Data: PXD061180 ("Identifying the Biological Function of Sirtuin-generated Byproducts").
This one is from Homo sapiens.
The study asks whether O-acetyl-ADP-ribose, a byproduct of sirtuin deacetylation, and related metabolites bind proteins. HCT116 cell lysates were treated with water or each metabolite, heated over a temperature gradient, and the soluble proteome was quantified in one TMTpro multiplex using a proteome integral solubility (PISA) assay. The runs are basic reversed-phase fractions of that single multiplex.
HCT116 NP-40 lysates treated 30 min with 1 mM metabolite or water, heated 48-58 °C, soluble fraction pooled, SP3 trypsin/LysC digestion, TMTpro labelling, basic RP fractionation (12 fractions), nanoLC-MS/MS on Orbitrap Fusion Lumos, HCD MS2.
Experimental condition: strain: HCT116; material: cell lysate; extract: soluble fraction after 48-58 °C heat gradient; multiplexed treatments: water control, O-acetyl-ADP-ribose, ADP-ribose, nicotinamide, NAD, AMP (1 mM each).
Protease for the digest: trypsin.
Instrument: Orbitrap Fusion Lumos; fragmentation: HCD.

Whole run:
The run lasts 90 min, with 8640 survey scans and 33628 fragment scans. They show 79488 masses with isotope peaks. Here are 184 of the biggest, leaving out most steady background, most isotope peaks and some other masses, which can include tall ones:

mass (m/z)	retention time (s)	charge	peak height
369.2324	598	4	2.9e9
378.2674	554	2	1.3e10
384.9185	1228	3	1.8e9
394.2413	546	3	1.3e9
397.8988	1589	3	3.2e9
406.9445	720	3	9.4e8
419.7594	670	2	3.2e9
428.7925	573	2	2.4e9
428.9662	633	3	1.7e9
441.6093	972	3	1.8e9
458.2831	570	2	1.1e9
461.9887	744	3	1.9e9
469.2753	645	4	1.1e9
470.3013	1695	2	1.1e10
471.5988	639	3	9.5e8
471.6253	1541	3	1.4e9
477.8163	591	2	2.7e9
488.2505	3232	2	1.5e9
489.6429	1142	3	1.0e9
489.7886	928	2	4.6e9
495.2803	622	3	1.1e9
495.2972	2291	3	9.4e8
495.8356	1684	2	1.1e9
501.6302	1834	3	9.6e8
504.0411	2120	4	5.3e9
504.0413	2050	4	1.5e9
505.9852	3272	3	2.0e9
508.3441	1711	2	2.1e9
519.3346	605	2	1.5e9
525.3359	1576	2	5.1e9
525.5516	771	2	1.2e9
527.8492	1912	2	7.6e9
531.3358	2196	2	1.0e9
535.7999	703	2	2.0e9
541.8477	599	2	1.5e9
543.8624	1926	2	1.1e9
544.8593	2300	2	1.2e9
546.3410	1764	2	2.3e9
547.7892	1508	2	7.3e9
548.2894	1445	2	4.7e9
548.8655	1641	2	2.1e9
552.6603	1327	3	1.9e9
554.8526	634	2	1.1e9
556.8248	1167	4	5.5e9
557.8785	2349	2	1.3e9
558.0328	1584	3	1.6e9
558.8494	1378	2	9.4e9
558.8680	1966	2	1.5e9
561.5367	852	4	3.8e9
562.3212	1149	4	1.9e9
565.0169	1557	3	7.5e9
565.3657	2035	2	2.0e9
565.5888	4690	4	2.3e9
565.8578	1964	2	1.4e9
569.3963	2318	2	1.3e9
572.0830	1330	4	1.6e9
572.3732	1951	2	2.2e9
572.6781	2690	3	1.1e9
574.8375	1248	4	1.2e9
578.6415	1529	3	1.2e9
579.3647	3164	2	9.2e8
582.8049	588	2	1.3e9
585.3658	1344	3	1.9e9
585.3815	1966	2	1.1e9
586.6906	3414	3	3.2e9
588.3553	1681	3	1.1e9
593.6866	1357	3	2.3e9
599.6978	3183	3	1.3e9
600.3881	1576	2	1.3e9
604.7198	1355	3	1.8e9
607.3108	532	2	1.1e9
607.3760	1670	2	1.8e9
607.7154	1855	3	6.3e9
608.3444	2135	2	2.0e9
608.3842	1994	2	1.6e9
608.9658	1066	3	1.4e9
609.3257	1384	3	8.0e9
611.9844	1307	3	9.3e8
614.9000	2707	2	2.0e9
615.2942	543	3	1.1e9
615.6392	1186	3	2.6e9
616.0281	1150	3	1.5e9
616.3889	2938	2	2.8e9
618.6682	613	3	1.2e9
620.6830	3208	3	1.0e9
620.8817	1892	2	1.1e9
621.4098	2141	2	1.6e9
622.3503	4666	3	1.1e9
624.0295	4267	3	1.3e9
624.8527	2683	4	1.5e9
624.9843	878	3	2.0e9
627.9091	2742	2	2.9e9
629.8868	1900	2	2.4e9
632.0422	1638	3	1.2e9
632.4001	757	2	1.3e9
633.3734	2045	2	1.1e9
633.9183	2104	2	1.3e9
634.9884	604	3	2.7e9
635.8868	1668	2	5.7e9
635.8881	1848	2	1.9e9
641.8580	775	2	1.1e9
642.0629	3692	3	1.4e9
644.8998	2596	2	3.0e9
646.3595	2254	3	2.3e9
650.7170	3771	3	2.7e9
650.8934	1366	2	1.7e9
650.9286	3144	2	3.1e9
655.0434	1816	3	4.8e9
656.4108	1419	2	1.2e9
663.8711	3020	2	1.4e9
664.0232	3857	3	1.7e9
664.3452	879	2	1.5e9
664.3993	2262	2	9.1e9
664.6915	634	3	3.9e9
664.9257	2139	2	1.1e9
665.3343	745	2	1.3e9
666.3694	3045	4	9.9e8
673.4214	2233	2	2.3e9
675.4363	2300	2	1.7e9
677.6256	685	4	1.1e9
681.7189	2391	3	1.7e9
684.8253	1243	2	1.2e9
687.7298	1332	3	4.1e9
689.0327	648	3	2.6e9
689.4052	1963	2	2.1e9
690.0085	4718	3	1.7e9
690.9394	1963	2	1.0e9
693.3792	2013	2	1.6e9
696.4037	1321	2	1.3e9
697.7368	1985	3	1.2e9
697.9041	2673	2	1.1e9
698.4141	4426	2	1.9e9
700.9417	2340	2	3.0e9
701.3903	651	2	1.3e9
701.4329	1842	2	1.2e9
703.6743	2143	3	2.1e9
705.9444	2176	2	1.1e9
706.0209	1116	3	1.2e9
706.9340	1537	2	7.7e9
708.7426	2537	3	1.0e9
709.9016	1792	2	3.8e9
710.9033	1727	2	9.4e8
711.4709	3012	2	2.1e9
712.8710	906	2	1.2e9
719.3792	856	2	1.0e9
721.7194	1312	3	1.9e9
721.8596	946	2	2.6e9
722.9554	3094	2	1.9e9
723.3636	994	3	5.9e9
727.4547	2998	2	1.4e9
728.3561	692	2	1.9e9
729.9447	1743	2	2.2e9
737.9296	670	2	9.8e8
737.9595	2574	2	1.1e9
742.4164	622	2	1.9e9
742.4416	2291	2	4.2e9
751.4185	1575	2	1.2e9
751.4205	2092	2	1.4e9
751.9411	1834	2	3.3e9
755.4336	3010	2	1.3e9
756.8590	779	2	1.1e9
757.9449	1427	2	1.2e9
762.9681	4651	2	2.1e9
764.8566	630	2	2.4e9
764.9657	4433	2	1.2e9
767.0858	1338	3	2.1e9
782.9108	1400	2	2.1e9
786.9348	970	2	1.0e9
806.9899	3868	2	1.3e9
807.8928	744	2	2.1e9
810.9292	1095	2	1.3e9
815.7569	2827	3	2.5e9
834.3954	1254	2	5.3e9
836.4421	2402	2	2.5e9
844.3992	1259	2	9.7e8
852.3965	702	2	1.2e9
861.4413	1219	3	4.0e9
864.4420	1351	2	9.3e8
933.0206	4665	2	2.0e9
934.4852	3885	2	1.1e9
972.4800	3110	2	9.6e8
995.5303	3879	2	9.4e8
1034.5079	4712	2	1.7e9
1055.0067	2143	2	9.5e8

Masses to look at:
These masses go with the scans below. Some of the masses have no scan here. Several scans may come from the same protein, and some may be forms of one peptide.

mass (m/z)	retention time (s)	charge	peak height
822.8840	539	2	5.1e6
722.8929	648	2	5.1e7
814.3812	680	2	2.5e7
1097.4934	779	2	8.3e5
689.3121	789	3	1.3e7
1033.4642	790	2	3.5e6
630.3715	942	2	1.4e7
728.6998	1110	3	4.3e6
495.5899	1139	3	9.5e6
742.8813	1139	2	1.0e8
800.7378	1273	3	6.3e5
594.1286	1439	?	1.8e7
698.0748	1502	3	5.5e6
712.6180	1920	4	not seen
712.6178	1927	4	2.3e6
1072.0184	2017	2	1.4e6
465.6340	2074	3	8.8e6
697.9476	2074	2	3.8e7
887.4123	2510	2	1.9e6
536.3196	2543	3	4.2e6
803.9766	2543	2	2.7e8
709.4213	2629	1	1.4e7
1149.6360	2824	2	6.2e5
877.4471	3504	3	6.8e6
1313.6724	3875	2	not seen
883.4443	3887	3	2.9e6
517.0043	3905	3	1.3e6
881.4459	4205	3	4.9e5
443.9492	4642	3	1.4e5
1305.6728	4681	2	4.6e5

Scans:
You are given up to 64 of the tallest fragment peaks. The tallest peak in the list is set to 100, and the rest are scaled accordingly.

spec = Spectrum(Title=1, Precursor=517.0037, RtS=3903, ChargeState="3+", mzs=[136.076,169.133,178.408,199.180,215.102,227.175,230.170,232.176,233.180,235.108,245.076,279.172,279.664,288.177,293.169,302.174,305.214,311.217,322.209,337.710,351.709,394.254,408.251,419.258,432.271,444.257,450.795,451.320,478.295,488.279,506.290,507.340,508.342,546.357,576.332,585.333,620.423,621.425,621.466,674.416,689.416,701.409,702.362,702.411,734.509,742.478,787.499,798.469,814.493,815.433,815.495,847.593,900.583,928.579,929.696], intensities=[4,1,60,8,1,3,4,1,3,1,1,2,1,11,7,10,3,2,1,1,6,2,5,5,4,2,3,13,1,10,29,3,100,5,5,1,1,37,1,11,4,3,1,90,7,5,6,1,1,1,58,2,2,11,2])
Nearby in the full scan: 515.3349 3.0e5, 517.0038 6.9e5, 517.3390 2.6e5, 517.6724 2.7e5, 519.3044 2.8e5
What each peak is:
451.32	y(1) +K[TMTpro]
508.34	y(2) +G
621.43	y(3) +L
311.22	y(3)^2
734.51	y(4) +L
847.59	y(5) +L
419.26	b(1) +[TMTpro]-N
506.29	b(2) +S
702.41	b(4) +PV
815.50	b(5) +L
928.58	b(6) +L
488.28	b(2)-H2O
585.33	b(3)-H2O
798.47	b(5)-NH3
478.30	a(2)
674.42	a(4)
787.50	a(5)
900.58	a(6)
199.18	LL-CO internal
227.18	LL internal
305.21	cleaved tag
Best hit: [TMTpro]-NSPVLLLGK[TMTpro]
Match probability: 0.99
From: Cysteine protease ATG4C (ATG4C, Q96DT6)

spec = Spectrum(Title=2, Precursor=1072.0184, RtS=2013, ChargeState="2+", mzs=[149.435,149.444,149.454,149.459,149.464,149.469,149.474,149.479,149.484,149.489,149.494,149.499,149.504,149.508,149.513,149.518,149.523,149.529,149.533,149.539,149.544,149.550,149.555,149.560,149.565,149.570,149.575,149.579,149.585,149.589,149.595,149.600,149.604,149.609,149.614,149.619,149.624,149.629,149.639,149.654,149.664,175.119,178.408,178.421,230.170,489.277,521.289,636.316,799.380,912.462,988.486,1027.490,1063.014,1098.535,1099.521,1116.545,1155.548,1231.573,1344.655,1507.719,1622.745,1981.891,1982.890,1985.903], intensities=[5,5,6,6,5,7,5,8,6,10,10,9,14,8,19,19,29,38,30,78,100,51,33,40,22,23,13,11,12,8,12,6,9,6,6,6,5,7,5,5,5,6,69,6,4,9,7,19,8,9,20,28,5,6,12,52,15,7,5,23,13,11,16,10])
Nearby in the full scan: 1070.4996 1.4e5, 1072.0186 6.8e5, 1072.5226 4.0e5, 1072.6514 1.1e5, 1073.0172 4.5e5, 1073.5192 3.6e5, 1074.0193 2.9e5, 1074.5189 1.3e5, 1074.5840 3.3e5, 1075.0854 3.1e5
What each peak is:
175.12	y(1) +R
489.28	y(4) +TVN
988.49	y(8)
1116.55	y(9) +Q
1231.57	y(10) +D
1344.66	y(11) +L
1507.72	y(12) +Y
1622.75	y(13) +D
521.29	b(2) +[TMTpro]-TD
636.32	b(3) +D
799.38	b(4) +Y
912.46	b(5) +L
1027.49	b(6) +D
1155.55	b(7) +Q
1098.54	y(9)-H2O
1099.52	y(9)-NH3
1063.01	precursor-H2O^2
Best hit: [TMTpro]-TDDYLDQPC[Carbamidomethyl]LETVNR
Match probability: 0.99
From: Rab GDP dissociation inhibitor alpha (GDI1, P31150)

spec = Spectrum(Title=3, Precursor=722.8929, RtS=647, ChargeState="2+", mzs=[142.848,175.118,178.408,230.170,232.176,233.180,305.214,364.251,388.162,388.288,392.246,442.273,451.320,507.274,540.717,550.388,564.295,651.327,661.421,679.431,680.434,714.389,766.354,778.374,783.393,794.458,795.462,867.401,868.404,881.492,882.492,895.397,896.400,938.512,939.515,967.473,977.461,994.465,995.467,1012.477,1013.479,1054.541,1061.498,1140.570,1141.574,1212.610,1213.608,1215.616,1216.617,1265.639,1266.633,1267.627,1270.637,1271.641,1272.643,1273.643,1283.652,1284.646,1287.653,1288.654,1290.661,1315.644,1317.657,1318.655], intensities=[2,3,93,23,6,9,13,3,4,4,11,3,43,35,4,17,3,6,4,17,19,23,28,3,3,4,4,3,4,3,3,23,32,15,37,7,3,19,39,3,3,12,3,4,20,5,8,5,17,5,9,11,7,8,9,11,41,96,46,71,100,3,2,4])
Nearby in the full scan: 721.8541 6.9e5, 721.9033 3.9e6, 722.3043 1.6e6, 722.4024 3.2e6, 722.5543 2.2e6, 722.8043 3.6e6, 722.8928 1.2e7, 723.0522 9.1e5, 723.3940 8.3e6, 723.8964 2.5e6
What each peak is:
451.32	y(1) +K[TMTpro]
550.39	y(2) +V
679.43	y(3) +E
794.46	y(4) +D
881.49	y(5) +S
938.51	y(6) +G
392.25	b(1) +[TMTpro]-S
507.27	b(2) +D
564.30	b(3) +G
651.33	b(4) +S
766.35	b(5) +D
895.40	b(6) +E
994.47	b(7) +V
661.42	y(3)-H2O
364.25	a(1)
867.40	a(6)
305.21	cleaved tag
Best hit: [TMTpro]-SDGSDEVK[TMTpro]
Match probability: 0.99
From: Protein SGT1 homolog (SUGT1, Q9Y2Z0)

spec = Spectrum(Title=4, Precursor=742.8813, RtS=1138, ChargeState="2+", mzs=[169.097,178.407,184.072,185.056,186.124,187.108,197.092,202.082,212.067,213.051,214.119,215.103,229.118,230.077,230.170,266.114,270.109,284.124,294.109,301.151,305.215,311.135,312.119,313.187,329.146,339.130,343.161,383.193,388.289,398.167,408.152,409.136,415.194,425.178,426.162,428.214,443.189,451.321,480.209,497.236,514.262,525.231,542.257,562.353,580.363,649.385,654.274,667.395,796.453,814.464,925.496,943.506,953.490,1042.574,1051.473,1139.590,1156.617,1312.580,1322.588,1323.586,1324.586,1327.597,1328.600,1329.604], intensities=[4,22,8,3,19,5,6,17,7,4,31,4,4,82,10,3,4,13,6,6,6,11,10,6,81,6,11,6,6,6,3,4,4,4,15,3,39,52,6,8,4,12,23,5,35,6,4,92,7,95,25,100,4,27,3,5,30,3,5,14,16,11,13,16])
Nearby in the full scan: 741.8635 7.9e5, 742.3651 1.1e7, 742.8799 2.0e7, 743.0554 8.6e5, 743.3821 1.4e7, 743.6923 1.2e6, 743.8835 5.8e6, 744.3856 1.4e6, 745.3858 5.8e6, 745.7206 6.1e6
What each peak is:
451.32	y(1) +K[TMTpro]
580.36	y(2) +E
667.40	y(3) +S
814.46	y(4) +F
943.51	y(5) +E
1042.57	y(6) +V
1156.62	y(7) +N
230.08	b(2) +ND
329.15	b(3) +V
443.19	b(4) +N
542.26	b(5) +V
562.35	y(2)-H2O
649.39	y(3)-H2O
796.45	y(4)-H2O
925.50	y(5)-H2O
1139.59	y(7)-NH3
212.07	b(2)-H2O
213.05	b(2)-NH3
311.14	b(3)-H2O
312.12	b(3)-NH3
425.18	b(4)-H2O
426.16	b(4)-NH3
525.23	b(5)-NH3
654.27	b(6)-NH3
202.08	a(2)
301.15	a(3)
415.19	a(4)
514.26	a(5)
186.12	VN-CO internal
187.11	DV-CO internal
214.12	VN internal
215.10	DV internal
229.12	VE internal
313.19	VNV internal
343.16	NVE internal
428.21	DVNV internal
305.22	cleaved tag
Best hit: NDVNVEFSEK[TMTpro]
Match probability: 0.99
From: Protein SGT1 homolog (SUGT1, Q9Y2Z0)

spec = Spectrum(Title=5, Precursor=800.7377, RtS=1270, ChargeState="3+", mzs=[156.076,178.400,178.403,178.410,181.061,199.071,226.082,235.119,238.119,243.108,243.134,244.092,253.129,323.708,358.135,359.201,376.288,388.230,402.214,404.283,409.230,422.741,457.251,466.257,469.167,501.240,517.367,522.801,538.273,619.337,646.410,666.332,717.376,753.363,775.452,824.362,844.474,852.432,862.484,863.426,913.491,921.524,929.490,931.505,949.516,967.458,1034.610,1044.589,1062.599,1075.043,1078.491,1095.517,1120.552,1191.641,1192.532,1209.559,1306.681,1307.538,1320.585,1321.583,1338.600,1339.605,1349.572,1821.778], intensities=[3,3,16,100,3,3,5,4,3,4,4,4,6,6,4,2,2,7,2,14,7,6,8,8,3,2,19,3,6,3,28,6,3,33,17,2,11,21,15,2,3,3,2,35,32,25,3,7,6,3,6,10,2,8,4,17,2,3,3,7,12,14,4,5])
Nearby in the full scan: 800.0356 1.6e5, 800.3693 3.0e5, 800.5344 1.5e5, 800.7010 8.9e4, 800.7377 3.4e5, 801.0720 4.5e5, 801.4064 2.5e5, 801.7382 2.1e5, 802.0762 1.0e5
What each peak is:
156.08	y(1) +H
253.13	y(2) +P
409.23	y(3) +R
538.27	y(4) +E
666.33	y(5) +Q
753.36	y(6) +S
852.43	y(7) +V
967.46	y(8) +D
1095.52	y(9) +Q
1209.56	y(10) +N
1338.60	y(11) +E
404.28	b(1) +[TMTpro]-V
517.37	b(2) +L
646.41	b(3) +E
775.45	b(4) +E
862.48	b(5) +S
949.52	b(6) +S
1062.60	b(7) +I
1191.64	b(8) +E
235.12	y(2)-H2O
1078.49	y(9)-NH3
1192.53	y(10)-NH3
1320.59	y(11)-H2O
1321.58	y(11)-NH3
844.47	b(5)-H2O
931.51	b(6)-H2O
1044.59	b(7)-H2O
376.29	a(1)
921.52	a(6)
1034.61	a(7)
226.08	EN-H2O internal
243.11	NQ internal
243.13	LE internal
244.09	EN internal
358.14	NQD internal
501.24	SQER internal
1339.61	y(11)+i
Best hit: [TMTpro]-VLEESSIENQDVSQERPH
Match probability: 0.99
From: Bridge-like lipid transfer protein family member 3A (BLTP3A, Q6BDS2)

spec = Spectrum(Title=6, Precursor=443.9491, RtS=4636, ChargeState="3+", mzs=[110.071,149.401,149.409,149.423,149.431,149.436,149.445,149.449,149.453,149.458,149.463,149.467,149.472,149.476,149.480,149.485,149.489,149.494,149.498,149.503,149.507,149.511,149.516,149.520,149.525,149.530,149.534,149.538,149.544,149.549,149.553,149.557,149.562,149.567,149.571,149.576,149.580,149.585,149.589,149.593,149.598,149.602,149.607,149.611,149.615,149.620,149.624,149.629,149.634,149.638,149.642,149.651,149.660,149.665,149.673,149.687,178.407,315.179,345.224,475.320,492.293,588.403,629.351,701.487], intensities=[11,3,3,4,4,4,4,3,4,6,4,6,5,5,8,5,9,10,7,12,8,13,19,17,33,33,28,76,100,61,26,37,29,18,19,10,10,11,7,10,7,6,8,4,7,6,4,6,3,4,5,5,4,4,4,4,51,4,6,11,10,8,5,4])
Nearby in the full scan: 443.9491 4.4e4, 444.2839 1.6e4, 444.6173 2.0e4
What each peak is:
345.22	y(3) +LGR
492.29	y(4) +F
629.35	y(5) +H
315.18	y(5)^2
475.32	b(2) +[TMTpro]-GL
588.40	b(3) +I
701.49	b(4) +L
110.07	immonium H
Best hit: [TMTpro]-GLILHFLGR
Match probability: 0.40
From: Cysteine protease ATG4C (ATG4C, Q96DT6), if the peptide is right

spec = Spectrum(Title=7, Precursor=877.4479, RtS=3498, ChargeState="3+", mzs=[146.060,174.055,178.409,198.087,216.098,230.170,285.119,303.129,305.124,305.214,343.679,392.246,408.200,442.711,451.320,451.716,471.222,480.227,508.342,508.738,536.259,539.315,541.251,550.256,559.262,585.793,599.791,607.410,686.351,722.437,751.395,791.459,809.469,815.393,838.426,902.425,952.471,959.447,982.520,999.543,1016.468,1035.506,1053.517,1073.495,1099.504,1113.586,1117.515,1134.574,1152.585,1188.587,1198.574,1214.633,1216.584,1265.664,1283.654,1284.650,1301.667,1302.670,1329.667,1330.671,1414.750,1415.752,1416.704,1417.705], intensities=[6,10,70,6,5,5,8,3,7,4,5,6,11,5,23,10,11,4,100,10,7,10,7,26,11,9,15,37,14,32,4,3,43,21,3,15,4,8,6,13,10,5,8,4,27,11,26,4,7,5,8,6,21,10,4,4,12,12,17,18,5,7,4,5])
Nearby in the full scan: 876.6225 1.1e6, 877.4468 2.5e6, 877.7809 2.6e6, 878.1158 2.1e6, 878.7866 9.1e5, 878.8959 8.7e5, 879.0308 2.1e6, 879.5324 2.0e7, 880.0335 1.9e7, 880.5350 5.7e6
What each peak is:
451.32	y(1) +K[TMTpro]
508.34	y(2) +G
607.41	y(3) +V
722.44	y(4) +D
809.47	y(5) +S
999.54	y(6) +W[Trp->Kynurenin]
1113.59	y(7) +N
1214.63	y(8) +T
1301.67	y(9) +S
1414.75	y(10) +L
392.25	b(1) +[TMTpro]-S
539.32	b(2) +F
686.35	b(3) +M[Oxidation]
815.39	b(4) +E
902.43	b(5) +S
959.45	b(6) +G
1016.47	b(7) +G
1117.52	b(8) +T
1216.58	b(9) +V
1329.67	b(10) +L
1416.70	b(11) +S
791.46	y(5)-H2O
982.52	y(6)-NH3
1283.65	y(9)-H2O
1284.65	y(9)-NH3
751.40	b(4)-CH4SO
838.43	b(5)-CH4SO
952.47	b(7)-CH4SO
1053.52	b(8)-CH4SO
1099.50	b(8)-H2O
1152.59	b(9)-CH4SO
1198.57	b(9)-H2O
1265.66	b(10)-CH4SO
1188.59	a(9)
198.09	TN-H2O internal
216.10	TN internal
285.12	STN-H2O internal
303.13	STN internal
305.12	NW[Trp->Kynurenin] internal
305.21	cleaved tag
1302.67	y(9)+i
1330.67	b(10)+i
1415.75	y(10)+i
1417.71	b(11)+i
Best hit: [TMTpro]-SFM[Oxidation]ESGGTVLSTNW[Trp->Kynurenin]SDVGK[TMTpro]
Match probability: 0.90
From: Protein SGT1 homolog (SUGT1, Q9Y2Z0)

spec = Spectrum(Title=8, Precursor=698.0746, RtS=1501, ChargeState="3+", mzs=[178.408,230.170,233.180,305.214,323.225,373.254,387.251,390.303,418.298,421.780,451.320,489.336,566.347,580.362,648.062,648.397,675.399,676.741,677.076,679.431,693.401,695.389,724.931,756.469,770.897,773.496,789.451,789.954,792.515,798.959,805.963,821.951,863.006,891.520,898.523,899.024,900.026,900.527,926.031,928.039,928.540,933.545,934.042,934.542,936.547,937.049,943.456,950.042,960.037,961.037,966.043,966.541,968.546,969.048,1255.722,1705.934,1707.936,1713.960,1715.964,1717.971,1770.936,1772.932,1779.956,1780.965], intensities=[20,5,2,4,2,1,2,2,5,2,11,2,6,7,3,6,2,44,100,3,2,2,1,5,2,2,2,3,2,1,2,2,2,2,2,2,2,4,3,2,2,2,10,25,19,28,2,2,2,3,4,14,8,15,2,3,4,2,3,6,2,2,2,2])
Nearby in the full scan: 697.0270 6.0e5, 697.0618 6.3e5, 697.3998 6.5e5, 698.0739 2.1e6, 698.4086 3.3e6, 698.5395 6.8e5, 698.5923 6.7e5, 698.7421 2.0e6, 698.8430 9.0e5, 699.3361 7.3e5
What each peak is:
451.32	y(1) +K[TMTpro]
580.36	y(2) +E
679.43	y(3) +V
792.52	y(4) +L
418.30	b(1) +[TMTpro]-I
489.34	b(2) +A
773.50	b(4) +QR
387.25	b(4)^2
1255.72	y(9)-CH4SO
756.47	b(4)-NH3
390.30	a(1)
676.74	precursor-CH4SO^3
305.21	cleaved tag
677.08	precursor-CH4SO^3+i
Best hit: [TMTpro]-IAQRPGPM[Oxidation]ELVEK[TMTpro]
Match probability: 0.90
From: Myocardin-related transcription factor B (MRTFB, Q9ULH7) (or a close relative)

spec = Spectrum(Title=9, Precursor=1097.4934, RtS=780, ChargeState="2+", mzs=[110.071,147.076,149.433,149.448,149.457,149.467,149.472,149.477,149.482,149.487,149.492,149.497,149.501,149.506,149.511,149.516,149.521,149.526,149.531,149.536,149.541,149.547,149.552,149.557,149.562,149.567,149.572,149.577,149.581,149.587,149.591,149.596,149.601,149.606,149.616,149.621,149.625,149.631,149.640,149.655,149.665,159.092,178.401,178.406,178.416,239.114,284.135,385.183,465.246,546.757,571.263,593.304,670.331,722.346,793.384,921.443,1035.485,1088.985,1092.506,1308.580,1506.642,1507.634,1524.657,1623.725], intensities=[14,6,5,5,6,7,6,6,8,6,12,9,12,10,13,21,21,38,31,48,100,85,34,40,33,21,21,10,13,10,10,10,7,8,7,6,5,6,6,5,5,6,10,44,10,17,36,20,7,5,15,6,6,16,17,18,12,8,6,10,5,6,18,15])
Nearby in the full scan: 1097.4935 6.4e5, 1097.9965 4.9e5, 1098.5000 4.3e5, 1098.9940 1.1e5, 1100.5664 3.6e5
What each peak is:
147.08	y(1) +Q
284.14	y(2) +H
385.18	y(3) +T
571.26	y(4) +W
670.33	y(5) +V
465.25	b(1) +[TMTpro]-C[Carbamidomethyl]
593.30	b(2) +Q
722.35	b(3) +E
793.38	b(4) +A
921.44	b(5) +Q
1035.49	b(6) +N
1092.51	b(7) +G
1308.58	b(9) +SE
1524.66	b(11) +SE
1623.73	b(12) +V
1506.64	b(11)-H2O
1507.63	b(11)-NH3
1088.99	precursor-NH3^2
110.07	immonium H
159.09	immonium W
Best hit: [TMTpro]-C[Carbamidomethyl]QEAQNGSESEVWTHQ
Match probability: 0.99
From: Protein SGT1 homolog (SUGT1, Q9Y2Z0)

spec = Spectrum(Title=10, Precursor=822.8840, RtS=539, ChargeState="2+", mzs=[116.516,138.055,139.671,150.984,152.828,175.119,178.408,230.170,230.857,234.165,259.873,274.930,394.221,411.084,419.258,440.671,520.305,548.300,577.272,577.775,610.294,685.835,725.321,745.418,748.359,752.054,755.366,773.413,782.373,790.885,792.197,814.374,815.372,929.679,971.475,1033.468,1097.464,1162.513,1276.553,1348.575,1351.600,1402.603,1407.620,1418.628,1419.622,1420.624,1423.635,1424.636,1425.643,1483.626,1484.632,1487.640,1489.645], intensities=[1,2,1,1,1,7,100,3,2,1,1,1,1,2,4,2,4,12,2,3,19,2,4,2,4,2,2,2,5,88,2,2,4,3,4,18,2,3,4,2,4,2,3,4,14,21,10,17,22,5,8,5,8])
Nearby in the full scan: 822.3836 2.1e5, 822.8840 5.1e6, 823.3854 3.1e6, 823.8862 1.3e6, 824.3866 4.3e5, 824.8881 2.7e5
What each peak is:
175.12	y(1) +R
610.29	y(5)
725.32	y(6) +D
1097.46	y(9) +PQM[Oxidation]
419.26	b(1) +[TMTpro]-N
548.30	b(2) +E
773.41	b(4) +PQ
1033.47	y(9)-CH4SO
1162.51	y(10)-CH4SO
971.48	b(6)-CH4SO
520.31	a(2)
745.42	a(4)
790.89	precursor-CH4SO^2
814.37	precursor-NH3^2
Best hit: [TMTpro]-NEPQM[Oxidation]DSNYAR
Match probability: 0.90
From: Myocardin-related transcription factor B (MRTFB, Q9ULH7)

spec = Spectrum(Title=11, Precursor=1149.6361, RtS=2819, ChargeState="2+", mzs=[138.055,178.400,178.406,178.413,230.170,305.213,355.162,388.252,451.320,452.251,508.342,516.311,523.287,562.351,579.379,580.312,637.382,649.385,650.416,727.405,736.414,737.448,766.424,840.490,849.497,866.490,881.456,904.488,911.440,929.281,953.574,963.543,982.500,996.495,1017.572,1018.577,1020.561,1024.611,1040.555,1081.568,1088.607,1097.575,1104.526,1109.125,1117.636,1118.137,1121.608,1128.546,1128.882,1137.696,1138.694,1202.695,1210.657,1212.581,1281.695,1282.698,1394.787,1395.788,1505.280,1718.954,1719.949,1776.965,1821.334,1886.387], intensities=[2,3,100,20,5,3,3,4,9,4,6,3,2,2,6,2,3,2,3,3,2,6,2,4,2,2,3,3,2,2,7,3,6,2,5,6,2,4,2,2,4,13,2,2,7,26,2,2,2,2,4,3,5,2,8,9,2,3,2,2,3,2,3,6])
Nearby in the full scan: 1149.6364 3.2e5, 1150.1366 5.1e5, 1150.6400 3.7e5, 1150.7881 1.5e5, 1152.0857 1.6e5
What each peak is:
451.32	y(1) +K[TMTpro]
579.38	y(2) +Q
650.42	y(3) +A
737.45	y(4) +S
866.49	y(5) +E
1040.56	y(7) +SS
1097.58	y(8) +G
1210.66	y(9) +I
1281.70	y(10) +A
1394.79	y(11) +I
1718.95	y(14) +PNL
452.25	b(1) +[TMTpro]-M[Oxidation]
523.29	b(2) +A
580.31	b(3) +G
904.49	b(6) +PNL
1017.57	b(7) +I
1088.61	b(8) +A
562.35	y(2)-NH3
516.31	b(3)-CH4SO
727.41	b(5)-CH4SO
840.49	b(6)-CH4SO
953.57	b(7)-CH4SO
1024.61	b(8)-CH4SO
1137.70	b(9)-CH4SO
1117.64	precursor-CH4SO^2
305.21	cleaved tag
1018.58	b(7)+i
1282.70	y(10)+i
1395.79	y(11)+i
1719.95	y(14)+i
Best hit: [TMTpro]-M[Oxidation]AGPNLIAIGSSESAQK[TMTpro]
Match probability: 0.99
From: N(G),N(G)-dimethylarginine dimethylaminohydrolase 1 (DDAH1, O94760)

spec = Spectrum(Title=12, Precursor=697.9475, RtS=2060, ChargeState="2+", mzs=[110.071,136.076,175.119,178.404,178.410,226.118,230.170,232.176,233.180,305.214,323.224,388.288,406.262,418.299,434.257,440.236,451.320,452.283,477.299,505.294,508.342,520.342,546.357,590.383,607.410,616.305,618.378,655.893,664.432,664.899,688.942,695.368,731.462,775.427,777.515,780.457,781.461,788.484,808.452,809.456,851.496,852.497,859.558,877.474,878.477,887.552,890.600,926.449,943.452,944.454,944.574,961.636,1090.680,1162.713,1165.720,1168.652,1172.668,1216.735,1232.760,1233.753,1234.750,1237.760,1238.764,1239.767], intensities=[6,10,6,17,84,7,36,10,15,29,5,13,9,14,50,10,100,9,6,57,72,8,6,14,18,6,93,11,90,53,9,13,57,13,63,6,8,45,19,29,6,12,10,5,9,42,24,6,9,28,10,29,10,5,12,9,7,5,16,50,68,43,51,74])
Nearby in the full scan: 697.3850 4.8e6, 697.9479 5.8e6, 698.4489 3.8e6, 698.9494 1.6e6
What each peak is:
451.32	y(1) +K[TMTpro]
508.34	y(2) +G
607.41	y(3) +V
664.43	y(4) +G
777.52	y(5) +I
890.60	y(6) +I
961.64	y(7) +A
434.26	b(1) +[TMTpro]-E
505.29	b(2) +A
618.38	b(3) +I
731.46	b(4) +I
788.48	b(5) +G
887.55	b(6) +V
944.57	b(7) +G
406.26	a(1)
477.30	a(2)
590.38	a(3)
859.56	a(6)
688.94	precursor-H2O^2
305.21	cleaved tag
Best hit: [TMTpro]-EAIIGVGK[TMTpro]
Match probability: 0.99
From: Myocardin-related transcription factor B (MRTFB, Q9ULH7)

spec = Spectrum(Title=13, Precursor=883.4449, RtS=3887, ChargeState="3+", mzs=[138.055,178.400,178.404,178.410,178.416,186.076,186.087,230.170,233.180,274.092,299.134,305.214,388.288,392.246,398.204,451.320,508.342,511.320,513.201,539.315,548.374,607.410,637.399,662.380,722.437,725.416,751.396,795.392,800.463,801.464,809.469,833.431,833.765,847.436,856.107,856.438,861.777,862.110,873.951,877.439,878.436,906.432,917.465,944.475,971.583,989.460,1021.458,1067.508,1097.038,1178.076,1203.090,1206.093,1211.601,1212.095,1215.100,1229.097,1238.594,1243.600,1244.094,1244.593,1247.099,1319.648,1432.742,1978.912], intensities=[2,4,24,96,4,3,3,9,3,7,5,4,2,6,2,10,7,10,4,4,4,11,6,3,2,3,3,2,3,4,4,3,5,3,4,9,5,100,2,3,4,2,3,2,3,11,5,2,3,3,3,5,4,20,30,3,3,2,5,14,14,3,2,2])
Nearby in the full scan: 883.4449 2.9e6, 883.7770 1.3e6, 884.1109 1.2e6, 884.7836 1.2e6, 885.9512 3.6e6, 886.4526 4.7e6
What each peak is: none
Best hit: unidentified

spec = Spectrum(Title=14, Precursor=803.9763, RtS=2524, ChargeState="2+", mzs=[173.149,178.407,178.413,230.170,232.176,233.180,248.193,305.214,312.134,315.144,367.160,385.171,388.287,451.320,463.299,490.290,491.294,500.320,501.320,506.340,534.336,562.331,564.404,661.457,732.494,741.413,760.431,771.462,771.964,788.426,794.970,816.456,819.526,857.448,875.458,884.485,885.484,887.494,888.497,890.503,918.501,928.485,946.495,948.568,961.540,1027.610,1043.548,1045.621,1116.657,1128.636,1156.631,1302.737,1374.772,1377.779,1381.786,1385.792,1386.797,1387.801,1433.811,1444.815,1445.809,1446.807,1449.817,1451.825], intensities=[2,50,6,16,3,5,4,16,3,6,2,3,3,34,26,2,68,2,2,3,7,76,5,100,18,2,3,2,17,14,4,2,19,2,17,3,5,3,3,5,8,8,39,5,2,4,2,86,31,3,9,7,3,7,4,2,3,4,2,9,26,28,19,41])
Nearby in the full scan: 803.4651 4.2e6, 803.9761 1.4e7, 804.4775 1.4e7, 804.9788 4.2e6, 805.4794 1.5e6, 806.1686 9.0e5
What each peak is:
451.32	y(1) +K[TMTpro]
564.40	y(2) +L
661.46	y(3) +P
732.49	y(4) +A
819.53	y(5) +S
948.57	y(6) +E
1045.62	y(7) +P
1116.66	y(8) +A
491.29	b(1) +[TMTpro]-W
562.33	b(2) +A
788.43	b(4) +PE
875.46	b(5) +S
946.50	b(6) +A
1043.55	b(7) +P
1156.63	b(8) +L
1027.61	y(7)-H2O
857.45	b(5)-H2O
928.49	b(6)-H2O
463.30	a(1)
534.34	a(2)
760.43	a(4)
918.50	a(6)
1128.64	a(8)
794.97	precursor-H2O^2
385.17	APES internal
305.21	cleaved tag
Best hit: [TMTpro]-WAPESAPLK[TMTpro]
Match probability: 0.99
From: Cofilin-1 (CFL1, P23528) (or a close relative)

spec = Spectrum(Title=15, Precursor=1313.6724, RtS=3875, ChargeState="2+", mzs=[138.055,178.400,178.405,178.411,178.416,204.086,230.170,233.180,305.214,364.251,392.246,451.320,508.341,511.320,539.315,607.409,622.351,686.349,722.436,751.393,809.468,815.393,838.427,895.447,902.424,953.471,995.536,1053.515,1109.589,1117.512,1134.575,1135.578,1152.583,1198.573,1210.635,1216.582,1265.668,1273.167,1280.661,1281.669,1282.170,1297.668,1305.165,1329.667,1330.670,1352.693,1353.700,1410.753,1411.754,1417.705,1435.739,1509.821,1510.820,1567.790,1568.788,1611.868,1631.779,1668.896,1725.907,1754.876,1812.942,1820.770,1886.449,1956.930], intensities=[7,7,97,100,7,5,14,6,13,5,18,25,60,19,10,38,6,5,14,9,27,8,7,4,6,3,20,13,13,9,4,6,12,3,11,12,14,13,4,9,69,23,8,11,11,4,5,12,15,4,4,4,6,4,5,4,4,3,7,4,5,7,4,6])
Relative to scan 7, this peptide measures about 3.99 Da lighter. Shared peaks include that scan's b(8), b(9), b(10), y(1), y(2), y(3), y(4) and y(5). Shifted by that mass: that scan's y(7) to 1109.59, y(8) to 1210.64, y(9) to 1297.67, y(10) to 1410.75.
What each peak is:
451.32	y(1) +K[TMTpro]
508.34	y(2) +G
607.41	y(3) +V
722.44	y(4) +D
809.47	y(5) +S
1109.59	y(7) +NW
1210.64	y(8) +T
1297.67	y(9) +S
1410.75	y(10) +L
1509.82	y(11) +V
392.25	b(1) +[TMTpro]-S
539.32	b(2) +F
686.35	b(3) +M[Oxidation]
815.39	b(4) +E
902.42	b(5) +S
1117.51	b(8) +GGT
1216.58	b(9) +V
1329.67	b(10) +L
1631.78	b(13) +STN
622.35	b(3)-CH4SO
751.39	b(4)-CH4SO
838.43	b(5)-CH4SO
895.45	b(6)-CH4SO
1053.52	b(8)-CH4SO
1152.58	b(9)-CH4SO
1198.57	b(9)-H2O
1265.67	b(10)-CH4SO
1352.69	b(11)-CH4SO
1567.79	b(13)-CH4SO
364.25	a(1)
511.32	a(2)
1281.67	precursor-CH4SO^2
1305.17	precursor-NH3^2
305.21	cleaved tag
1330.67	b(10)+i
1353.70	b(11)-CH4SO+i
1411.75	y(10)+i
1510.82	y(11)+i
1568.79	b(13)-CH4SO+i
Best hit: [TMTpro]-SFM[Oxidation]ESGGTVLSTNWSDVGK[TMTpro]
Match probability: 0.99
From: Protein SGT1 homolog (SUGT1, Q9Y2Z0)

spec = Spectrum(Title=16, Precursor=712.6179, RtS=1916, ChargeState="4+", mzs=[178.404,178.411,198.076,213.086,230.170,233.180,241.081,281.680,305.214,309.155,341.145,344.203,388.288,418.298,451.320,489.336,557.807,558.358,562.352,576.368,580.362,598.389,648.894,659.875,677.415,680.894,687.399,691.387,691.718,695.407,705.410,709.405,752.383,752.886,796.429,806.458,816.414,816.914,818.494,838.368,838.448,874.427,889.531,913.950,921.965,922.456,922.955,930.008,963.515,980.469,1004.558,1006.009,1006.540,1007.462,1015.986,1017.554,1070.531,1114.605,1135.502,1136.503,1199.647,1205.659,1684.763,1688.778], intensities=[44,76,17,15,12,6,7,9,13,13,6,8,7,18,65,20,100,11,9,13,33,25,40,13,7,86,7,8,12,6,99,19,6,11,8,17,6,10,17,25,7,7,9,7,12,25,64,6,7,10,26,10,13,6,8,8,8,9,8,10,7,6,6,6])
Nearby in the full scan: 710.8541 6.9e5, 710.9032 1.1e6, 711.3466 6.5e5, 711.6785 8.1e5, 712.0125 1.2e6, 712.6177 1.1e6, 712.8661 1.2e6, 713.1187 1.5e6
What each peak is:
451.32	y(1) +K[TMTpro]
580.36	y(2) +E
709.41	y(3) +E
838.45	y(4) +E
1006.54	y(6) +PA
752.38	y(10)^2
816.41	y(11)^2 +Q
922.46	y(13)^2 +PD
418.30	b(1) +[TMTpro]-L
489.34	b(2) +A
576.37	b(3) +S
705.41	b(4) +E
818.49	b(5) +L
889.53	b(6) +A
1004.56	b(7) +D
562.35	y(2)-H2O
281.68	y(2)-H2O^2
558.36	b(3)-H2O
687.40	b(4)-H2O
677.42	a(4)
341.15	PDQ internal
305.21	cleaved tag
752.89	y(10)^2+i
816.91	y(11)^2+i
Best hit: [TMTpro]-LASELADPDQPREDPAEEEK[TMTpro]
Match probability: 0.99
From: Sodium-dependent phosphate transporter 2 (SLC20A2, Q08357)

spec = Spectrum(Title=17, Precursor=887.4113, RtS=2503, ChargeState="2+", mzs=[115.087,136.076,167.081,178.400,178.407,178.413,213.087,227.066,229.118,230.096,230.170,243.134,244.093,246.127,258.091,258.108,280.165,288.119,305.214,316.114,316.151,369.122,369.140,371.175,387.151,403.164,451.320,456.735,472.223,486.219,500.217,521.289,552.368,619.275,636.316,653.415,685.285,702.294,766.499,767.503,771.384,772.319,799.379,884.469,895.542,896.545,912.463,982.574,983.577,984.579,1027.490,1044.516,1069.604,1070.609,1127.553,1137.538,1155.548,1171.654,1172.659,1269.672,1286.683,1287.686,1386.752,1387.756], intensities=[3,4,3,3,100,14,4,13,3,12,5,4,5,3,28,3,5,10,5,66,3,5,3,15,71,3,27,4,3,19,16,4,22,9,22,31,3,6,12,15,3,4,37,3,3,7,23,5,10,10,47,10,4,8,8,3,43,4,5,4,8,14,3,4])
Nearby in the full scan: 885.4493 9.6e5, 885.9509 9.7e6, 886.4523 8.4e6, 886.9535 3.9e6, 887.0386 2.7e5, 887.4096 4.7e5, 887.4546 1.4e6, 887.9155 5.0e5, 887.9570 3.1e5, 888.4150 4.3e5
Compared with scan 2, the neutral mass is about 369.21 Da lighter. Shared peaks include scan 2's b(2), b(3), b(4), b(5), b(6) and b(7). Moved by the same mass: that scan's y(8) to 619.28 (y(5) here).
What each peak is:
619.28	y(5)
521.29	b(2) +[TMTpro]-TD
636.32	b(3) +D
799.38	b(4) +Y
912.46	b(5) +L
1027.49	b(6) +D
1155.55	b(7) +Q
1137.54	b(7)-H2O
771.38	a(4)
884.47	a(5)
1127.55	a(7)
371.18	PC[Carbamidomethyl]L internal
403.16	C[Carbamidomethyl]LE internal
500.22	PC[Carbamidomethyl]LE internal
136.08	immonium Y
305.21	cleaved tag
Best hit: [TMTpro]-TDDYLDQPC[Carbamidomethyl]LET
Match probability: 0.99
From: Rab GDP dissociation inhibitor alpha (GDI1, P31150)

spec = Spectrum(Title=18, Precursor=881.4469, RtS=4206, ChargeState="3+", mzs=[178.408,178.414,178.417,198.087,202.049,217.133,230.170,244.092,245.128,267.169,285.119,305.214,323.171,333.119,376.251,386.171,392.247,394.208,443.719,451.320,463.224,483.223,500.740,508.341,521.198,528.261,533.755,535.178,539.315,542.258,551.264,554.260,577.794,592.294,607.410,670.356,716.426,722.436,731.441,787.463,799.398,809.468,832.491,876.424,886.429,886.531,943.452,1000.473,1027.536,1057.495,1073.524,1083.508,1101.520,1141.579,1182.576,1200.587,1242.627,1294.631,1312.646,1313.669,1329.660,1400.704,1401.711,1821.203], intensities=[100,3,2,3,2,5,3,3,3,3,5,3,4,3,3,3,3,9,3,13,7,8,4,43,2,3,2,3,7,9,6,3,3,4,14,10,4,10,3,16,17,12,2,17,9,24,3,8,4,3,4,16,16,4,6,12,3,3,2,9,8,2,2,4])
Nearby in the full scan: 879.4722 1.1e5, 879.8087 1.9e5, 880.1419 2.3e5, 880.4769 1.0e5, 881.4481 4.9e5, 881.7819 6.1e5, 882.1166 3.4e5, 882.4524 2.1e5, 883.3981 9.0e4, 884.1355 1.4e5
Against scan 15, this peptide measures about 15.99 Da heavier. Recurring here: that scan's b(1), b(2), y(1), y(2), y(3), y(4) and y(5).
What each peak is:
451.32	y(1) +K[TMTpro]
508.34	y(2) +G
607.41	y(3) +V
722.44	y(4) +D
809.47	y(5) +S
1027.54	y(6) +W[Dioxidation]
1141.58	y(7) +N
1242.63	y(8) +T
1329.66	y(9) +S
392.25	b(1) +[TMTpro]-S
539.32	b(2) +F
670.36	b(3) +M
799.40	b(4) +E
886.43	b(5) +S
943.45	b(6) +G
1000.47	b(7) +G
1101.52	b(8) +T
1200.59	b(9) +V
1313.67	b(10) +L
1400.70	b(11) +S
1083.51	b(8)-H2O
1182.58	b(9)-H2O
1073.52	a(8)
333.12	NW[Dioxidation] internal
521.20	STNW[Dioxidation] internal
535.18	NW[Dioxidation]SD internal
305.21	cleaved tag
1401.71	b(11)+i
Best hit: [TMTpro]-SFMESGGTVLSTNW[Dioxidation]SDVGK[TMTpro]
Match probability: 0.90
From: Protein SGT1 homolog (SUGT1, Q9Y2Z0)

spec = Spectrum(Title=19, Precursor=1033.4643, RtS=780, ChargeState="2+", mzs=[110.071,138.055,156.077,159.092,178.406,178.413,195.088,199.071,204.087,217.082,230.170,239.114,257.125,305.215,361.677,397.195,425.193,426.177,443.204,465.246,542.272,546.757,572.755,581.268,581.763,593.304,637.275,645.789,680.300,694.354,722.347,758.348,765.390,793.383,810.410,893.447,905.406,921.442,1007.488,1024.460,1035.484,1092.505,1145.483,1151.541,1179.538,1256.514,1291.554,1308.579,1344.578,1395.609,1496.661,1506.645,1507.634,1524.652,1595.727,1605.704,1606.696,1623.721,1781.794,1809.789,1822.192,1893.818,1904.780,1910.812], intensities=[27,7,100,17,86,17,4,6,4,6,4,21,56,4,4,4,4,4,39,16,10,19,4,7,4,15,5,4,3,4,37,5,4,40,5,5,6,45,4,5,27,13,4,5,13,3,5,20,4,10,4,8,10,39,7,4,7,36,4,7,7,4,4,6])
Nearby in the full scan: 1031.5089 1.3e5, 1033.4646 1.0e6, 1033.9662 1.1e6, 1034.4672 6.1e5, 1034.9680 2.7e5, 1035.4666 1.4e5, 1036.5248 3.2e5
Against scan 9, the neutral mass is about 128.06 Da lighter. The peaks in common include that scan's b(3), b(4), b(5), b(6), b(7), b(9), b(11) and b(12). Shifted by that mass: scan 9's y(2) to 156.08 (y(1) here), y(3) to 257.13 (y(2) here), y(4) to 443.20 (y(3) here), y(5) to 542.27 (y(4) here).
What each peak is:
156.08	y(1) +H
257.13	y(2) +T
443.20	y(3) +W
542.27	y(4) +V
758.35	y(6) +SE
1145.48	y(10)
637.28	y(11)^2 +Q
1344.58	y(12) +A
465.25	b(1) +[TMTpro]-C[Carbamidomethyl]
593.30	b(2) +Q
722.35	b(3) +E
793.38	b(4) +A
921.44	b(5) +Q
1035.48	b(6) +N
1092.51	b(7) +G
1179.54	b(8) +S
1308.58	b(9) +E
1395.61	b(10) +S
1524.65	b(11) +E
1623.72	b(12) +V
1809.79	b(13) +W
239.11	y(2)-H2O
425.19	y(3)-H2O
1256.51	y(11)-NH3
1291.55	b(9)-NH3
1506.65	b(11)-H2O
1507.63	b(11)-NH3
1605.70	b(12)-H2O
1606.70	b(12)-NH3
1893.82	b(14)-NH3
694.35	a(3)
765.39	a(4)
893.45	a(5)
1007.49	a(6)
1151.54	a(8)
1496.66	a(11)
1595.73	a(12)
1024.46	precursor-H2O^2
199.07	SE-H2O internal
217.08	SE internal
110.07	immonium H
159.09	immonium W
305.22	cleaved tag
Best hit: [TMTpro]-C[Carbamidomethyl]QEAQNGSESEVWTH
Match probability: 0.99
From: Protein SGT1 homolog (SUGT1, Q9Y2Z0)

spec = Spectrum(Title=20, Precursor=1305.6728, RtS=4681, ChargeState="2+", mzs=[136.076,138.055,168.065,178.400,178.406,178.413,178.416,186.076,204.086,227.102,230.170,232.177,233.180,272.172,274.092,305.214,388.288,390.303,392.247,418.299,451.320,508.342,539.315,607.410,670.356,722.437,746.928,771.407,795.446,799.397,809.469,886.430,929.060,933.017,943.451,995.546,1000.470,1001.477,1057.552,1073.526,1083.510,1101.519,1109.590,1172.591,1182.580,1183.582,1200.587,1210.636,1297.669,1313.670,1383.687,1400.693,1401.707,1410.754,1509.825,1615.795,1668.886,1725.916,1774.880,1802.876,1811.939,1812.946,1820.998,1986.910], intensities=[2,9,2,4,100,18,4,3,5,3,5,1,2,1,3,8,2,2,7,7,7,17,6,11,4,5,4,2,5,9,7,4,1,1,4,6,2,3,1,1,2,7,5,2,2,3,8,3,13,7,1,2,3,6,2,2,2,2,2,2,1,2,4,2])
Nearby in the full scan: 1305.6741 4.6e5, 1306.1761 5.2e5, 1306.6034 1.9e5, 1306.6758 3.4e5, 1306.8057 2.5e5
Relative to scan 15, the neutral mass is about 16.00 Da lighter. Recurring here: that scan's y(3), y(4), y(5), y(7), y(8), y(9), y(10) and y(11). Shifted by that mass: scan 15's b(3) to 670.36, b(4) to 799.40, b(5) to 886.43, b(8) to 1101.52, b(9) to 1200.59.
What each peak is:
451.32	y(1) +K[TMTpro]
508.34	y(2) +G
607.41	y(3) +V
722.44	y(4) +D
809.47	y(5) +S
995.55	y(6) +W
1109.59	y(7) +N
1210.64	y(8) +T
1297.67	y(9) +S
1410.75	y(10) +L
1509.83	y(11) +V
1811.94	y(15)
392.25	b(1) +[TMTpro]-S
539.32	b(2) +F
670.36	b(3) +M
799.40	b(4) +E
886.43	b(5) +S
943.45	b(6) +G
1000.47	b(7) +G
1101.52	b(8) +T
1200.59	b(9) +V
1313.67	b(10) +L
1400.69	b(11) +S
1615.80	b(13) +TN
1083.51	b(8)-H2O
1182.58	b(9)-H2O
1986.91	b(16)-NH3
771.41	a(4)
1073.53	a(8)
1172.59	a(9)
305.21	cleaved tag
1183.58	b(9)-H2O+i
1401.71	b(11)+i
1812.95	y(15)+i
Best hit: [TMTpro]-SFMESGGTVLSTNWSDVGK[TMTpro]
Match probability: 0.99
From: Protein SGT1 homolog (SUGT1, Q9Y2Z0)

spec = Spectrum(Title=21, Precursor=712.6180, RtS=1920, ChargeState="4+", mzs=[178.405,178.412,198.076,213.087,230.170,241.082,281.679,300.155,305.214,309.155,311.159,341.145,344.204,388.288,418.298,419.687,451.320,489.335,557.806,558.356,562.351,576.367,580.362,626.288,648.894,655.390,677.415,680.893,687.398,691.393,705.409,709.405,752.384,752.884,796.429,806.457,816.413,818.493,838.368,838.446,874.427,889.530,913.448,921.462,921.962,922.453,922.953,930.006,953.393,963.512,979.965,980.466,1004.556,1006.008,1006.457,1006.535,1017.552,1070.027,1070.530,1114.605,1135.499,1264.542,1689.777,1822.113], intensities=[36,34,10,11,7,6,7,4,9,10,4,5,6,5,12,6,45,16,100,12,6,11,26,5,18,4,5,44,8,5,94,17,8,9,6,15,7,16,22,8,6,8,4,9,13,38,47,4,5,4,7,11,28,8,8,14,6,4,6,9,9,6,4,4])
Same precursor as scan 16 and at about the same time. The peaks in common include scan 16's y(1), y(2), y(3), y(4), y(6), y(10)^2, y(11)^2 and y(13)^2.
What each peak is:
451.32	y(1) +K[TMTpro]
580.36	y(2) +E
709.41	y(3) +E
838.45	y(4) +E
1006.54	y(6) +PA
752.38	y(10)^2
816.41	y(11)^2 +Q
922.45	y(13)^2 +PD
979.97	y(14)^2 +D
418.30	b(1) +[TMTpro]-L
489.34	b(2) +A
576.37	b(3) +S
705.41	b(4) +E
818.49	b(5) +L
889.53	b(6) +A
1004.56	b(7) +D
921.46	b(14)^2
1070.03	b(17)^2 +PAE
562.35	y(2)-H2O
281.68	y(2)-H2O^2
691.39	y(3)-H2O
913.45	y(13)-H2O^2
558.36	b(3)-H2O
687.40	b(4)-H2O
677.42	a(4)
213.09	DP internal
300.16	LAD internal
341.15	PDQ internal
305.21	cleaved tag
752.88	y(10)^2+i
921.96	b(14)^2+i
922.95	y(13)^2+i
980.47	y(14)^2+i
1070.53	b(17)^2+i
Best hit: [TMTpro]-LASELADPDQPREDPAEEEK[TMTpro]
Match probability: 0.99
From: Sodium-dependent phosphate transporter 2 (SLC20A2, Q08357)

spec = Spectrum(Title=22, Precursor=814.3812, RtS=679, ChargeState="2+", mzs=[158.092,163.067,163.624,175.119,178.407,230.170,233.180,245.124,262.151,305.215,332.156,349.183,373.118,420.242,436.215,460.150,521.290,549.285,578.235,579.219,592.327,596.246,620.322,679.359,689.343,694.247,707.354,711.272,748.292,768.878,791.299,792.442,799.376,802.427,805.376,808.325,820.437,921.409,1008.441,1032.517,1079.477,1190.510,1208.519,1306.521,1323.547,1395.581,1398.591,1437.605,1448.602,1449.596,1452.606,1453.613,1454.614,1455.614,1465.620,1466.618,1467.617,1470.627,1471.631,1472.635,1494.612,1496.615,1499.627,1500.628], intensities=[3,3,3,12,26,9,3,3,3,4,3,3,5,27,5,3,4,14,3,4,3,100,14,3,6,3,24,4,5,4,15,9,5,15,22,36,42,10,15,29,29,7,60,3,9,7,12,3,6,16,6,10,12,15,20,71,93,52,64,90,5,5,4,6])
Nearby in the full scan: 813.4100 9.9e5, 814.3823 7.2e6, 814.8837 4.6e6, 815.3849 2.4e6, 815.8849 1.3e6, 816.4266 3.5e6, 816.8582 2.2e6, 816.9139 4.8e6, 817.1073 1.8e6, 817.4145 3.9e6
What each peak is:
175.12	y(1) +R
262.15	y(2) +S
349.18	y(3) +S
436.22	y(4) +S
596.25	y(5) +C[Carbamidomethyl]
711.27	y(6) +D
808.33	y(7) +P
921.41	y(8) +L
1008.44	y(9) +S
1079.48	y(10) +A
1208.52	y(11) +E
420.24	b(1) +[TMTpro]-D
549.29	b(2) +E
620.32	b(3) +A
707.35	b(4) +S
820.44	b(5) +L
1032.52	b(7) +PD
158.09	y(1)-NH3
245.12	y(2)-NH3
332.16	y(3)-NH3
578.24	y(5)-H2O
579.22	y(5)-NH3
694.25	y(6)-NH3
791.30	y(7)-NH3
1190.51	y(11)-H2O
689.34	b(4)-H2O
802.43	b(5)-H2O
521.29	a(2)
592.33	a(3)
679.36	a(4)
792.44	a(5)
805.38	precursor-H2O^2
373.12	PDC[Carbamidomethyl] internal
460.15	PDC[Carbamidomethyl]S internal
305.22	cleaved tag
Best hit: [TMTpro]-DEASLPDC[Carbamidomethyl]SSSR
Match probability: 0.99
From: Myocardin-related transcription factor B (MRTFB, Q9ULH7)

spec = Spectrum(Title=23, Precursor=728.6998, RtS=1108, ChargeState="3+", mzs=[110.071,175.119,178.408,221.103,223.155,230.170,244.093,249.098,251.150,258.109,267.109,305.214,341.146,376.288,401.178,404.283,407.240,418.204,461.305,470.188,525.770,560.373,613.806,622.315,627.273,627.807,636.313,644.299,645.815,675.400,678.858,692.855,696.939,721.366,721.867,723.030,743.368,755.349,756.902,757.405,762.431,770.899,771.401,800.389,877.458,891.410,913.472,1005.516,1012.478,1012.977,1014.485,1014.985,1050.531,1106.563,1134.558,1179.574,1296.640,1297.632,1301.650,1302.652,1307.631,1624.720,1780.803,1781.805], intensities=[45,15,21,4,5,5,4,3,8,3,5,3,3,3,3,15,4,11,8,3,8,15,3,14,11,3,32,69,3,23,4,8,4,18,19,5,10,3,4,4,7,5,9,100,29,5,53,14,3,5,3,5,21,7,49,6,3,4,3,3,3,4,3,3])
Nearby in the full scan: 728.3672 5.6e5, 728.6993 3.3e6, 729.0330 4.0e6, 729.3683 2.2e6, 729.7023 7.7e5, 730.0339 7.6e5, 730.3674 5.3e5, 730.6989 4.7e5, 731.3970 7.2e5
What each peak is:
175.12	y(1) +R
418.20	y(3) +NE
644.30	y(5) +PE
743.37	y(6) +V
800.39	y(7) +G
913.47	y(8) +L
1050.53	y(9) +H
525.77	y(9)^2
1179.57	y(10) +E
1307.63	y(11) +Q
755.35	y(13)^2 +SD
1624.72	y(14) +D
1780.80	y(16) +GV
404.28	b(1) +[TMTpro]-V
461.31	b(2) +G
560.37	b(3) +V
675.40	b(4) +D
762.43	b(5) +S
877.46	b(6) +D
1005.52	b(7) +Q
1134.56	b(8) +E
636.31	b(9)^2 +H
692.86	b(10)^2 +L
721.37	b(11)^2 +G
770.90	b(12)^2 +V
401.18	y(3)-NH3
627.27	y(5)-NH3
376.29	a(1)
1106.56	a(8)
723.03	precursor-NH3^3
223.16	HL-CO internal
244.09	DQ internal
249.10	EH-H2O internal
251.15	HL internal
258.11	QE internal
267.11	EH internal
341.15	PEN internal
407.24	HLGV internal
470.19	PENE internal
110.07	immonium H
305.21	cleaved tag
721.87	b(11)^2+i
771.40	b(12)^2+i
1781.81	y(16)+i
Best hit: [TMTpro]-VGVDSDQEHLGVPENER
Match probability: 0.99
From: Sodium/hydrogen exchanger 6 (SLC9A6, Q92581)

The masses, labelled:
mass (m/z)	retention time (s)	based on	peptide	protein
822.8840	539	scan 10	[TMTpro]-NEPQM[Oxidation]DSNYAR	MRTFB
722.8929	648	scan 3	[TMTpro]-SDGSDEVK[TMTpro]	SUGT1
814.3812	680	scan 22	[TMTpro]-DEASLPDC[Carbamidomethyl]SSSR	MRTFB
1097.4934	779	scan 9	[TMTpro]-C[Carbamidomethyl]QEAQNGSESEVWTHQ	SUGT1
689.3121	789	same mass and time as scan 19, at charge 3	[TMTpro]-C[Carbamidomethyl]QEAQNGSESEVWTH	SUGT1
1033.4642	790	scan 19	[TMTpro]-C[Carbamidomethyl]QEAQNGSESEVWTH	SUGT1
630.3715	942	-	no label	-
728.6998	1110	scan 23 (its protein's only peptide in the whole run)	[TMTpro]-VGVDSDQEHLGVPENER	SLC9A6 (rests on one peptide)
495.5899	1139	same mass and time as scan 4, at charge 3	NDVNVEFSEK[TMTpro]	SUGT1
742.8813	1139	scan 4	NDVNVEFSEK[TMTpro]	SUGT1
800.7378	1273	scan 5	[TMTpro]-VLEESSIENQDVSQERPH	BLTP3A
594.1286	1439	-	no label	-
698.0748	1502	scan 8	[TMTpro]-IAQRPGPM[Oxidation]ELVEK[TMTpro]	MRTFB (or a close relative)
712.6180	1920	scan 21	[TMTpro]-LASELADPDQPREDPAEEEK[TMTpro]	SLC20A2
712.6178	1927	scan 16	[TMTpro]-LASELADPDQPREDPAEEEK[TMTpro]	SLC20A2
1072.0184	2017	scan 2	[TMTpro]-TDDYLDQPC[Carbamidomethyl]LETVNR	GDI1
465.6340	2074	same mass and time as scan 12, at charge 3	[TMTpro]-EAIIGVGK[TMTpro]	MRTFB
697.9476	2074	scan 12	[TMTpro]-EAIIGVGK[TMTpro]	MRTFB
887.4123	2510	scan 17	[TMTpro]-TDDYLDQPC[Carbamidomethyl]LET	GDI1
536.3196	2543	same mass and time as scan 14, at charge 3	[TMTpro]-WAPESAPLK[TMTpro]	CFL1 (or a close relative)
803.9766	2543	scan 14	[TMTpro]-WAPESAPLK[TMTpro]	CFL1 (or a close relative)
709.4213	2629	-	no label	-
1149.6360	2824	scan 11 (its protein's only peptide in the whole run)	[TMTpro]-M[Oxidation]AGPNLIAIGSSESAQK[TMTpro]	DDAH1 (rests on one peptide)
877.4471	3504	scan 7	[TMTpro]-SFM[Oxidation]ESGGTVLSTNW[Trp->Kynurenin]SDVGK[TMTpro]	SUGT1
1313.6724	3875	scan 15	[TMTpro]-SFM[Oxidation]ESGGTVLSTNWSDVGK[TMTpro]	SUGT1
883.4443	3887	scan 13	no label	-
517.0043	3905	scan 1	[TMTpro]-NSPVLLLGK[TMTpro]	ATG4C
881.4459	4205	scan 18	[TMTpro]-SFMESGGTVLSTNW[Dioxidation]SDVGK[TMTpro]	SUGT1
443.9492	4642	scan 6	[TMTpro]-GLILHFLGR (only a guess)	ATG4C, if the peptide is right
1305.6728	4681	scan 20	[TMTpro]-SFMESGGTVLSTNWSDVGK[TMTpro]	SUGT1

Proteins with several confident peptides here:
- Scans 2 and 17: 2 peptides of Rab GDP dissociation inhibitor alpha (GDI1, P31150). These scans cover residues 194-208 of its 447 residues.
- Scans 3, 4, 7, 9, 15, 18, 19 and 20: 5 peptides of Protein SGT1 homolog (SUGT1, Q9Y2Z0). These scans cover residues 154-169, 195-204, 318-325 and 331-349 of its 365 residues.
- Scans 8, 10, 12 and 22: 4 peptides of Myocardin-related transcription factor B (MRTFB, Q9ULH7). These scans cover residues 134-146, 157-164, 307-317 and 629-640 of its 1088 residues. 1 of the peptides could also come from a close relative.